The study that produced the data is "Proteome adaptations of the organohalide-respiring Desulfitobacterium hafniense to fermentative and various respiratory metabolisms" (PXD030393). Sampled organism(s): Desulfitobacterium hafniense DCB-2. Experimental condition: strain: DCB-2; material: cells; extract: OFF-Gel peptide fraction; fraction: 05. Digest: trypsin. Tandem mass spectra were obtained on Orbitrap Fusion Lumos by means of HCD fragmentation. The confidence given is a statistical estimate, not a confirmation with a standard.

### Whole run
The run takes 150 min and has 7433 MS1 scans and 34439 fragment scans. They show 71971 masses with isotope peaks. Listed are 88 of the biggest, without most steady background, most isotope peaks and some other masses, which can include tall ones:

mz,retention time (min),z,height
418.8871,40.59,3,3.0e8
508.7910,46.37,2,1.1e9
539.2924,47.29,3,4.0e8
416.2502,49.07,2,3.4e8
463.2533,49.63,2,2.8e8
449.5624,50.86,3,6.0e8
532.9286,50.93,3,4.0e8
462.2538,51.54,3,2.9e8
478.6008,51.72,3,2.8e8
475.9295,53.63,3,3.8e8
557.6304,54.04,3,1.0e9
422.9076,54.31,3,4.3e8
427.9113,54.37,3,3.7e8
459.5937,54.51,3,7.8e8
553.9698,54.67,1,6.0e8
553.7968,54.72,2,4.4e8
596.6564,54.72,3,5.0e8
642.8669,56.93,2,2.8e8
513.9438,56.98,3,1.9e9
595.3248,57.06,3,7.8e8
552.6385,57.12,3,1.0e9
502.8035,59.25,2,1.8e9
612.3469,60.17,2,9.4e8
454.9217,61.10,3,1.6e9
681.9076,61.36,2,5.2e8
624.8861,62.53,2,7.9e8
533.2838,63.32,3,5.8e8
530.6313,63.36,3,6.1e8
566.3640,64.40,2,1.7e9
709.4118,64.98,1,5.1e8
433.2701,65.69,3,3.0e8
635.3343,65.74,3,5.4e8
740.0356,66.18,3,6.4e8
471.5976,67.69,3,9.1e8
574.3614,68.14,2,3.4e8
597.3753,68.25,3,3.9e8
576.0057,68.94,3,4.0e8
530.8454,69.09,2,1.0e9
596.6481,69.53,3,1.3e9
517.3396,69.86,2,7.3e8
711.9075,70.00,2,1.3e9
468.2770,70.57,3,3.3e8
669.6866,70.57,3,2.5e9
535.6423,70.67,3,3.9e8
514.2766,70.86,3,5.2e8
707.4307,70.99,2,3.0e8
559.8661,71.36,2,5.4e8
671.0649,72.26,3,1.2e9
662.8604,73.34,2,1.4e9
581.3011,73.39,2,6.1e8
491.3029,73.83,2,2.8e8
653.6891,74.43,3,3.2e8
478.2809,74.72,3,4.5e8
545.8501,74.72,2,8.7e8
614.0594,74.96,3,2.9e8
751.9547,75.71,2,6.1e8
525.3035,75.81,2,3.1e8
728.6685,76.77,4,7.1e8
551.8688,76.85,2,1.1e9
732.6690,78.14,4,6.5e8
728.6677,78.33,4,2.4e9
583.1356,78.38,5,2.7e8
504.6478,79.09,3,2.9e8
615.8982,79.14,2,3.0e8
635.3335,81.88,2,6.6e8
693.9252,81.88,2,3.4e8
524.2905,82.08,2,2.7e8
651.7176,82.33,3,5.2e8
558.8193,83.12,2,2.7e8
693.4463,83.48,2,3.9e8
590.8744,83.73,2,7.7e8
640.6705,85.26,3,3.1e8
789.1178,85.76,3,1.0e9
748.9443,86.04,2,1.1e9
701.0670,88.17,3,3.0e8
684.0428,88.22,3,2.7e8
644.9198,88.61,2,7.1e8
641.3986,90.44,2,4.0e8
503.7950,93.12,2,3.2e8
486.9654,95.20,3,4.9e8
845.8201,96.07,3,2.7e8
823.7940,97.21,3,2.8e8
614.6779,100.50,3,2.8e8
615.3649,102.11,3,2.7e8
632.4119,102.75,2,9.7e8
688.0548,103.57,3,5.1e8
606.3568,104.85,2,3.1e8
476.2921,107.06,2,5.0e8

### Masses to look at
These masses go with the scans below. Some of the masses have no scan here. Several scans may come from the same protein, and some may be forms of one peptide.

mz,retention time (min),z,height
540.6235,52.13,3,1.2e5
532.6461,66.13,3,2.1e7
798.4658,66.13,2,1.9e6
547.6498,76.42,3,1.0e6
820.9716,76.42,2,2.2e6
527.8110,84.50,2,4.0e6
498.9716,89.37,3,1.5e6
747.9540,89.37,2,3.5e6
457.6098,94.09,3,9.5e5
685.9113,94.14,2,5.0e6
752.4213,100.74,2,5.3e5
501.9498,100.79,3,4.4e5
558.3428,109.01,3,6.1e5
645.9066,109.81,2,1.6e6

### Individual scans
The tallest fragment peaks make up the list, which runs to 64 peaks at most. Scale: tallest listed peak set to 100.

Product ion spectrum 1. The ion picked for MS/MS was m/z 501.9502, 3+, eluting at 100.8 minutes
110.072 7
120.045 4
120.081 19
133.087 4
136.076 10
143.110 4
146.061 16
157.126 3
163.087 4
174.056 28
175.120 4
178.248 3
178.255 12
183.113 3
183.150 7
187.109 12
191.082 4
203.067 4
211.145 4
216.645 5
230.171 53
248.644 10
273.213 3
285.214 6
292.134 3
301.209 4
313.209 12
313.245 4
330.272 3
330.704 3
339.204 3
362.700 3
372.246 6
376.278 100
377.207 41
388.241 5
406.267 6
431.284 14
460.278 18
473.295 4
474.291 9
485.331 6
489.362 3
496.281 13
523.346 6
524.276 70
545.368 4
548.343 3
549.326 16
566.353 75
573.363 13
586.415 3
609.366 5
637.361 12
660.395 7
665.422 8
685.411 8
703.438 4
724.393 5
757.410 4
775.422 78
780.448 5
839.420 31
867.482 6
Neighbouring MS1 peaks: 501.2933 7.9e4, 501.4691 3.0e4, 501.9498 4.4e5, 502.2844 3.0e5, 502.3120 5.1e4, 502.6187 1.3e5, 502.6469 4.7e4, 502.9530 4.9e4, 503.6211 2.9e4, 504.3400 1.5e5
What each peak is:
- 120.081: Imm-F
- 203.067: internal SD
- 230.171: tag ion
- 376.278: y1
- 377.207: b1
- 460.278: b2-CH4SO
- 524.276: b2
- 548.343: y2-H2O
- 549.326: y2-NH3
- 566.353: y2
- 573.363: b3-CH4SO
- 609.366: a3
- 637.361: b3
- 660.395: b4-CH4SO
- 665.422: y3
- 724.393: b4
- 775.422: b5-CH4SO
- 780.448: y4
- 839.420: b5
- 867.482: y5
Peptide: [TMT6plex]-M[Oxidation]FLSDVW[Trp->Kynurenin]K[TMT6plex]
How sure: very likely, 90%

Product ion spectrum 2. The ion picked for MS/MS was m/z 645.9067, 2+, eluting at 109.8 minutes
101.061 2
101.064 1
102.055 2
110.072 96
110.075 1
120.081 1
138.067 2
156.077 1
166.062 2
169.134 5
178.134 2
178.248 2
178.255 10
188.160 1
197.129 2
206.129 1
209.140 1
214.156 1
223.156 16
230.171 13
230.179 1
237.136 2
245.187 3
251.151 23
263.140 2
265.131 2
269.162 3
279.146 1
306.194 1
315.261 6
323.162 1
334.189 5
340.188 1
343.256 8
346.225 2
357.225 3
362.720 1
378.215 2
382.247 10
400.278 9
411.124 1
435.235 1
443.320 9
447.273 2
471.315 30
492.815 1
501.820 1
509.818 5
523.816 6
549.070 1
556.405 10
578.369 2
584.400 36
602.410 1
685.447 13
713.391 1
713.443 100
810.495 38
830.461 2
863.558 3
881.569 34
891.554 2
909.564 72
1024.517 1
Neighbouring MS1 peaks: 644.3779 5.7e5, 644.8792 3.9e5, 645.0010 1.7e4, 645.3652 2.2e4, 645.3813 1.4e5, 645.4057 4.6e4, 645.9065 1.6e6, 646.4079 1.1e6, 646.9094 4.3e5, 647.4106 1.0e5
What each peak is:
- 102.055: Imm-E
- 110.072: Imm-H
- 169.134: internal PV-CO
- 197.129: internal PV
- 209.140: internal VH-CO
- 223.156: internal HL-CO
- 230.171: tag ion
- 237.136: internal VH
- 245.187: y2
- 251.151: internal HL
- 315.261: a1
- 334.189: internal PVH
- 340.188: internal LEP
- 343.256: b1
- 382.247: y3
- 400.278: b2
- 443.320: a3
- 447.273: internal PVHL
- 471.315: b3
- 523.816: b8++
- 556.405: a4
- 578.369: y5
- 584.400: b4
- 685.447: a5
- 713.443: b5
- 810.495: b6
- 881.569: a7
- 891.554: b7-H2O
- 909.564: b7
Peptide: [TMT6plex]-IGALEPVHLL
How sure: near certain, 99%

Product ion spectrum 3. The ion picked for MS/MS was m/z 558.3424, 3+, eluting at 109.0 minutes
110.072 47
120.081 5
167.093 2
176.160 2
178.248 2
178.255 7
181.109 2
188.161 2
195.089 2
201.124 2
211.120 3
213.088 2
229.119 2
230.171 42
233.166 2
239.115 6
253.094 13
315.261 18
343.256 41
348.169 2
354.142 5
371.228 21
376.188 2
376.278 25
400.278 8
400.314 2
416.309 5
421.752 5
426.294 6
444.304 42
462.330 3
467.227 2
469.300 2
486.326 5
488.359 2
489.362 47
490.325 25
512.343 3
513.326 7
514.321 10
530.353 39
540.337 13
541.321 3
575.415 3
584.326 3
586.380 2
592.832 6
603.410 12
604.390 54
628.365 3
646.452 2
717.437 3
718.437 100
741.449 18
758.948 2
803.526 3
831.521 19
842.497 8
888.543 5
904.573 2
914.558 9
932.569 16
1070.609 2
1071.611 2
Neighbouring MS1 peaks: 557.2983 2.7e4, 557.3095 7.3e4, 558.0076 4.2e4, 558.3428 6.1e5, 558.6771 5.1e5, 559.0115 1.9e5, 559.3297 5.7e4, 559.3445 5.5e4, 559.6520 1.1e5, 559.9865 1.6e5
What each peak is:
- 110.072: Imm-H
- 120.081: Imm-F
- 201.124: internal ID-CO
- 211.120: internal TH-CO
- 229.119: internal ID
- 230.171: tag ion
- 239.115: internal TH
- 253.094: internal HD
- 315.261: a1
- 343.256: b1
- 354.142: internal THD
- 371.228: y4++
- 376.188: internal FID
- 376.278: y1
- 421.752: y5++
- 462.330: a2
- 467.227: internal DITH
- 489.362: y2
- 490.325: b2
- 575.415: a3
- 586.380: y3-H2O
- 592.832: b8++
- 603.410: b3
- 604.390: y3
- 718.437: b4
- 741.449: y4
- 803.526: a5
- 831.521: b5
- 842.497: y5
- 904.573: a6
- 914.558: b6-H2O
- 932.569: b6
- 1070.609: y7
- 1071.611: y7 isotope
Peptide: [TMT6plex]-LFIDITHDLK[TMT6plex]
How sure: near certain, 99%

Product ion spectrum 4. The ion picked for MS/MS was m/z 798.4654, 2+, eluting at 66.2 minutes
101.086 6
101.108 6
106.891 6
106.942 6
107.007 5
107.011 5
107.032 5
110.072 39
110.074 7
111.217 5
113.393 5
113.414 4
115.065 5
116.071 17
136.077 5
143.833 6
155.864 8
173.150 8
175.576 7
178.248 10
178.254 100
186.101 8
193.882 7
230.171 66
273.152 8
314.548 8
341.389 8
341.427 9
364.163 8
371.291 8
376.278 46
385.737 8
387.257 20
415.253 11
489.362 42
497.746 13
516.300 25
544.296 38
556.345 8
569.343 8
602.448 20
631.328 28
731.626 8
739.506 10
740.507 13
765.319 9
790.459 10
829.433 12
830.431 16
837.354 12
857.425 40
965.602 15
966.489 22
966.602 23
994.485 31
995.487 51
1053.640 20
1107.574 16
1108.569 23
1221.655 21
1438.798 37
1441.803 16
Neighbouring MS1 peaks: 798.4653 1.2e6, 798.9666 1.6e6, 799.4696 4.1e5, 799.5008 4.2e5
What each peak is:
- 110.072: Imm-H
- 230.171: tag ion
- 364.163: internal PEH
- 376.278: y1
- 387.257: a2
- 415.253: b2
- 489.362: y2
- 497.746: b7++
- 516.300: a3
- 544.296: b3
- 602.448: y3
- 631.328: b4
- 739.506: y4
- 829.433: a6
- 857.425: b6
- 965.602: y6
- 966.489: a7
- 994.485: b7
- 1107.574: b8
- 1108.569: b8 isotope
Peptide: [TMT6plex]-GQESPEHILK[TMT6plex]
How sure: near certain, 99%

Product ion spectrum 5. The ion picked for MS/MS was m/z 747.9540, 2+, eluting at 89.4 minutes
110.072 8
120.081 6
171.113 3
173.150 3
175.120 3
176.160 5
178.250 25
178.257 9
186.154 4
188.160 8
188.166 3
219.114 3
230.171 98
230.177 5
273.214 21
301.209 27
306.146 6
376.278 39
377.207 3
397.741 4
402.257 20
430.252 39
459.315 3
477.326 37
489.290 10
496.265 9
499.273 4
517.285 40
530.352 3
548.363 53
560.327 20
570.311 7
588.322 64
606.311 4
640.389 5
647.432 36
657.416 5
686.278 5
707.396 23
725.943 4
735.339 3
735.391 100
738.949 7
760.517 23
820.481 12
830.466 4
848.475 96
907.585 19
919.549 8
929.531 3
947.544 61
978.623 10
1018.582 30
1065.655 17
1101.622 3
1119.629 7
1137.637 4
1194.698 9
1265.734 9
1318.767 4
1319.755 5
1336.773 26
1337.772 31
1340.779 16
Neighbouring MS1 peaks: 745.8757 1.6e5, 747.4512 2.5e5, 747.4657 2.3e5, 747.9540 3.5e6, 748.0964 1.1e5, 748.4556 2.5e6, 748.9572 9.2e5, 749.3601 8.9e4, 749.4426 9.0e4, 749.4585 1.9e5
What each peak is:
- 120.081: Imm-F
- 171.113: internal VA
- 219.114: internal AF
- 230.171: tag ion
- 273.214: a1
- 301.209: b1
- 306.146: internal SAF
- 376.278: y1
- 402.257: a2
- 430.252: b2
- 459.315: y2-H2O
- 477.326: y2
- 489.290: a3
- 499.273: b3-H2O
- 517.285: b3
- 530.352: y3-H2O
- 548.363: y3
- 560.327: a4
- 570.311: b4-H2O
- 588.322: b4
- 647.432: y4
- 707.396: a5
- 735.391: b5
- 738.949: p-H2O++
- 760.517: y5
- 820.481: a6
- 830.466: b6-H2O
- 848.475: b6
- 907.585: y6
- 919.549: a7
- 929.531: b7-H2O
- 947.544: b7
- 978.623: y7
- 1018.582: b8
- 1065.655: y8
- 1101.622: b9-H2O
- 1119.629: b9
- 1194.698: y9
Peptide: [TMT6plex]-AESAFLVATK[TMT6plex]
How sure: near certain, 99%

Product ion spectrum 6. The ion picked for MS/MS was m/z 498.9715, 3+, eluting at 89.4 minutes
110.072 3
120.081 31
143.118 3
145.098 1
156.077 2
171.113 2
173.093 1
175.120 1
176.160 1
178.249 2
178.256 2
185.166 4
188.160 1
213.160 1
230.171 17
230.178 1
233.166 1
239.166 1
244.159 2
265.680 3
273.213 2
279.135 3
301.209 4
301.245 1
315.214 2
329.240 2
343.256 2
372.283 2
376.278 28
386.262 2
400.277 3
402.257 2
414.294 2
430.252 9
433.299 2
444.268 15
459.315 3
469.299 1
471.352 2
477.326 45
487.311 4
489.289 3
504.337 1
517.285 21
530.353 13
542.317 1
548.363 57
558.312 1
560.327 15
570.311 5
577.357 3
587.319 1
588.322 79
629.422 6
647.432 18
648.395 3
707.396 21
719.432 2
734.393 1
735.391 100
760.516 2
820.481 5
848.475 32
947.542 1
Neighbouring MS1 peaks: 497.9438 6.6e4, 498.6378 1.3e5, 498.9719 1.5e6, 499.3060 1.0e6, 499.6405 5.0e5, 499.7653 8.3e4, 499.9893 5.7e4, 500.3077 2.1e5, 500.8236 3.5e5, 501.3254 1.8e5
The same neutral mass as scan 5, in a different charge state and at about the same time. Shared peaks include scan 5's b5, b6, b7, y1, y2, y3, y4 and y5.
What each peak is:
- 120.081: Imm-F
- 143.118: internal VA-CO
- 145.098: internal AT-CO
- 171.113: internal VA
- 173.093: internal AT
- 185.166: internal LV-CO
- 213.160: internal LV
- 230.171: tag ion
- 239.166: y2++
- 265.680: y3-H2O++
- 273.213: a1
- 301.209: b1
- 315.214: y4-H2O++
- 376.278: y1
- 402.257: a2
- 430.252: b2
- 459.315: y2-H2O
- 477.326: y2
- 489.289: a3
- 517.285: b3
- 530.353: y3-H2O
- 548.363: y3
- 560.327: a4
- 570.311: b4-H2O
- 588.322: b4
- 629.422: y4-H2O
- 647.432: y4
- 707.396: a5
- 735.391: b5
- 760.516: y5
- 820.481: a6
- 848.475: b6
- 947.542: b7
Peptide: [TMT6plex]-AESAFLVATK[TMT6plex]
How sure: near certain, 99%

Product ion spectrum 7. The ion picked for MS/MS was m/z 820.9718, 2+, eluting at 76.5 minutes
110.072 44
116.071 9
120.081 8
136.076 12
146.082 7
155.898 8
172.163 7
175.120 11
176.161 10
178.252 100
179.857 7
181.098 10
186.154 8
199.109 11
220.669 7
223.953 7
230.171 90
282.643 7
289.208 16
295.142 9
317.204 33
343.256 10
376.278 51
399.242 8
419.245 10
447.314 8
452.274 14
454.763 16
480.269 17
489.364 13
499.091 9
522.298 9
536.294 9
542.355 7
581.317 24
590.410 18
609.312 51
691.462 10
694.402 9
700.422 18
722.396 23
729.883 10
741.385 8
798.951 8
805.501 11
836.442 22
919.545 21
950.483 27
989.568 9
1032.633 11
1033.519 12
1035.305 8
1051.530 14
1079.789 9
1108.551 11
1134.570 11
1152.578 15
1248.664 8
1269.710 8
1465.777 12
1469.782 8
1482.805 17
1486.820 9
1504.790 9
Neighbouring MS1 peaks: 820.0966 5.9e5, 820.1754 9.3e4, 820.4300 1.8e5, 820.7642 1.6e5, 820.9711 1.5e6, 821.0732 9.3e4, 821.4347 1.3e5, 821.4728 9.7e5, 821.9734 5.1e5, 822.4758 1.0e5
What each peak is:
- 136.076: Imm-Y
- 230.171: tag ion
- 289.208: a1
- 317.204: b1
- 376.278: y1
- 452.274: a2
- 480.269: b2
- 489.364: y2
- 581.317: a3
- 590.410: y3
- 609.312: b3
- 691.462: y4
- 694.402: a4
- 722.396: b4
- 805.501: y5
- 836.442: b5
- 919.545: y6
- 950.483: b6
- 1032.633: y7
- 1033.519: b7-H2O
- 1051.530: b7
- 1134.570: b8-H2O
- 1152.578: b8
Peptide: [TMT6plex]-SYELNNTTIK[TMT6plex]
How sure: near certain, 99%

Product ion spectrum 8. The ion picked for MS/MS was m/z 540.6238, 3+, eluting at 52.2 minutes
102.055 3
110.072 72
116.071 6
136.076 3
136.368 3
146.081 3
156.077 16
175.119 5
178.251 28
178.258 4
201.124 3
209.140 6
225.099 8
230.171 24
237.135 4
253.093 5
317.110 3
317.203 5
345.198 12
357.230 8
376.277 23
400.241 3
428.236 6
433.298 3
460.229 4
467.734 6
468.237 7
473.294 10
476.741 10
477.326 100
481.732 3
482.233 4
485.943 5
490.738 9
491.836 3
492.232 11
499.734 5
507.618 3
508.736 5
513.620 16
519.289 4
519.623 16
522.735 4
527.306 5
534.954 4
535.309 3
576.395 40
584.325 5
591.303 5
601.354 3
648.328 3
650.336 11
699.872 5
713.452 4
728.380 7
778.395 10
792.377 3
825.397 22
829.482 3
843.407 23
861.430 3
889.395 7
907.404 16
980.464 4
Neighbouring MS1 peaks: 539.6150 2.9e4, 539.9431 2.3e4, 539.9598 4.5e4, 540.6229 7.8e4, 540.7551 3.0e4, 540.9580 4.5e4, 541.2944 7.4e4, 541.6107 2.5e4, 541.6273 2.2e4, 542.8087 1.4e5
What each peak is:
- 110.072: Imm-H
- 201.124: internal VT
- 209.140: internal HV-CO
- 225.099: internal DH-CO
- 230.171: tag ion
- 237.135: internal HV
- 253.093: internal DH
- 317.203: a1
- 345.198: b1
- 357.230: y4++
- 376.277: y1
- 477.326: y2
- 522.735: b7++
- 576.395: y3
- 713.452: y4
- 792.377: b5
- 889.395: b6-H2O
- 907.404: b6
Peptide: [TMT6plex]-DM[Dioxidation]VGQDHVTK[TMT6plex]
How sure: very likely, 85%

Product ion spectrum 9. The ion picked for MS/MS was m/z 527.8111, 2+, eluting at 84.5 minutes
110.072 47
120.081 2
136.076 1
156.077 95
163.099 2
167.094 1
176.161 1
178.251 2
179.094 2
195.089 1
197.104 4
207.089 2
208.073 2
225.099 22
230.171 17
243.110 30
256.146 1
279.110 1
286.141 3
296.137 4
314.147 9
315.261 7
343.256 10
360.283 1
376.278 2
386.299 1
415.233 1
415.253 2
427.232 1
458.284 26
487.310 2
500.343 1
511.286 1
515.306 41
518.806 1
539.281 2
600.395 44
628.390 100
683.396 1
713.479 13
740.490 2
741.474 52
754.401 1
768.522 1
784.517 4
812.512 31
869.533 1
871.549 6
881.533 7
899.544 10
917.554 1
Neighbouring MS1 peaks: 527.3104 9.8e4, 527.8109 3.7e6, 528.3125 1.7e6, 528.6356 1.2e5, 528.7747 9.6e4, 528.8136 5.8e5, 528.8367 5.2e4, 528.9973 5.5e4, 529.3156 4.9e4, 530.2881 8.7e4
What each peak is:
- 110.072: Imm-H
- 156.077: y1
- 225.099: y2-H2O
- 230.171: tag ion
- 243.110: y2
- 286.141: internal DGL
- 296.137: y3-H2O
- 314.147: y3
- 315.261: a1
- 343.256: b1
- 427.232: y4
- 458.284: b2
- 487.310: a3
- 515.306: b3
- 518.806: p-H2O++
- 600.395: a4
- 628.390: b4
- 713.479: a5
- 741.474: b5
- 784.517: a6
- 812.512: b6
- 871.549: a7
- 881.533: b7-H2O
- 899.544: b7
Peptide: [TMT6plex]-IDGLIASH
How sure: near certain, 99%

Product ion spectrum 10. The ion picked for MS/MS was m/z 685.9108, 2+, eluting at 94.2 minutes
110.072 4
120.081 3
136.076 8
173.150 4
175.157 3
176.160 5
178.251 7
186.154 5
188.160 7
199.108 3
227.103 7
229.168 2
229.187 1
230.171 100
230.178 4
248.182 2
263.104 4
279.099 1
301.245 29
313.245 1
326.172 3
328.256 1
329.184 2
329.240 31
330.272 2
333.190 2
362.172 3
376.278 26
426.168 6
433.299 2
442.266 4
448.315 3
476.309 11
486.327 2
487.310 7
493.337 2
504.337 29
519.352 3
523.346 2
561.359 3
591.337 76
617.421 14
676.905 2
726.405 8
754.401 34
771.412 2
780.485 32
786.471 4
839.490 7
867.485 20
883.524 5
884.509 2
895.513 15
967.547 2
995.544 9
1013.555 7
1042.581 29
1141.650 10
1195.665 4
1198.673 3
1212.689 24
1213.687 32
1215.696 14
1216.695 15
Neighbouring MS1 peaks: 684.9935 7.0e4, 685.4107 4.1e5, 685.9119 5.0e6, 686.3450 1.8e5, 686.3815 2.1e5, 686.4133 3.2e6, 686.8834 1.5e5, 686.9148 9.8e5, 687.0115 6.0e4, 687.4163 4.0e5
What each peak is:
- 120.081: Imm-F
- 136.076: Imm-Y
- 230.171: tag ion
- 263.104: internal FD
- 279.099: internal DY
- 301.245: a1
- 329.240: b1
- 376.278: y1
- 426.168: internal FDY
- 448.315: a2
- 476.309: b2
- 486.327: y2-H2O
- 487.310: y2-NH3
- 504.337: y2
- 591.337: b3
- 617.421: y3
- 676.905: p-H2O++
- 726.405: a4
- 754.401: b4
- 780.485: y4
- 839.490: a5
- 867.485: b5
- 895.513: y5
- 967.547: a6
- 995.544: b6
- 1042.581: y6
Peptide: [TMT6plex]-VFDYIQK[TMT6plex]
How sure: near certain, 99%

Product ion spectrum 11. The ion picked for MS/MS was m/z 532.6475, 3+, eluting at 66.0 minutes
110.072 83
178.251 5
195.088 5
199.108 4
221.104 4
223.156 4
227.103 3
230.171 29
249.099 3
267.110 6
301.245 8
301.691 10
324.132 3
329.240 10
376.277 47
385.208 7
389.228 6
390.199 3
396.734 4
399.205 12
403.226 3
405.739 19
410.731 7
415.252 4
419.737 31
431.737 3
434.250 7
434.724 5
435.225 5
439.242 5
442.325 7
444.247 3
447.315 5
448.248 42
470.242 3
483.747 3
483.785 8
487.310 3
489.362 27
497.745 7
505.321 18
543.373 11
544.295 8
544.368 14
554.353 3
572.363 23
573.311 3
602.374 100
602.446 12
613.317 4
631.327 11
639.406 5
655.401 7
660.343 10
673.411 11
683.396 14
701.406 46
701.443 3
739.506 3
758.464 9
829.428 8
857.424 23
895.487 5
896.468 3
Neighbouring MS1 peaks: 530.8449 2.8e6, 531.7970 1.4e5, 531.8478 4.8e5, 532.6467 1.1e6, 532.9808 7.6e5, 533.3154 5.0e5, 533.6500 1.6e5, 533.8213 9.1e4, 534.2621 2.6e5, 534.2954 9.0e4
Same neutral mass as scan 4, at another charge and at about the same time. The peaks in common include that scan's b3, b4, b6, b7++, y1, y2, y3 and y4.
What each peak is:
- 110.072: Imm-H
- 230.171: tag ion
- 376.277: y1
- 415.252: b2
- 489.362: y2
- 497.745: b7++
- 544.295: b3
- 602.446: y3
- 613.317: b4-H2O
- 631.327: b4
- 739.506: y4
- 829.428: a6
- 857.424: b6
Peptide: [TMT6plex]-GQESPEHILK[TMT6plex]
How sure: near certain, 99%

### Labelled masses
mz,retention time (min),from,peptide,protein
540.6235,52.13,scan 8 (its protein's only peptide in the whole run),[TMT6plex]-DM[Dioxidation]VGQDHVTK[TMT6plex],DNA-directed DNA polymerase (B8FY14) (rests on one peptide)
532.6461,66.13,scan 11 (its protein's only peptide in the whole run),[TMT6plex]-GQESPEHILK[TMT6plex],Cell division protein ZapA (B8G0M0) (rests on one peptide)
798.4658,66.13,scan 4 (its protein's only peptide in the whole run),[TMT6plex]-GQESPEHILK[TMT6plex],Cell division protein ZapA (B8G0M0) (rests on one peptide)
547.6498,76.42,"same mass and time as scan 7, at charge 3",[TMT6plex]-SYELNNTTIK[TMT6plex],Rhamnan synthesis F (B8FVR3)
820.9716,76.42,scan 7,[TMT6plex]-SYELNNTTIK[TMT6plex],Rhamnan synthesis F (B8FVR3)
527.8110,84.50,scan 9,[TMT6plex]-IDGLIASH,VanW family protein (B8FVP0)
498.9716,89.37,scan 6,[TMT6plex]-AESAFLVATK[TMT6plex],Rhamnan synthesis F (B8FVR3)
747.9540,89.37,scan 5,[TMT6plex]-AESAFLVATK[TMT6plex],Rhamnan synthesis F (B8FVR3)
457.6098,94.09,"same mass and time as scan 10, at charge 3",[TMT6plex]-VFDYIQK[TMT6plex],Rhamnan synthesis F (B8FVR3)
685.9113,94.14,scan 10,[TMT6plex]-VFDYIQK[TMT6plex],Rhamnan synthesis F (B8FVR3)
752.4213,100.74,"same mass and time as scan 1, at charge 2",[TMT6plex]-M[Oxidation]FLSDVW[Trp->Kynurenin]K[TMT6plex],Rhamnan synthesis F (B8FVR3)
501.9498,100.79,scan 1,[TMT6plex]-M[Oxidation]FLSDVW[Trp->Kynurenin]K[TMT6plex],Rhamnan synthesis F (B8FVR3)
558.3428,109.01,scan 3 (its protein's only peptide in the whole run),[TMT6plex]-LFIDITHDLK[TMT6plex],Pyruvate phosphate dikinase PEP/pyruvate-binding (B8G2G2) (rests on one peptide)
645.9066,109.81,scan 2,[TMT6plex]-IGALEPVHLL,Rhamnan synthesis F (B8FVR3)

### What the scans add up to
- Scans 1, 2, 5, 6, 7 and 10: 5 peptides of Rhamnan synthesis F (Dhaf_4462, B8FVR3). These scans cover residues 145-152, 240-246, 340-349, 357-366 and 423-432 of its 606 residues.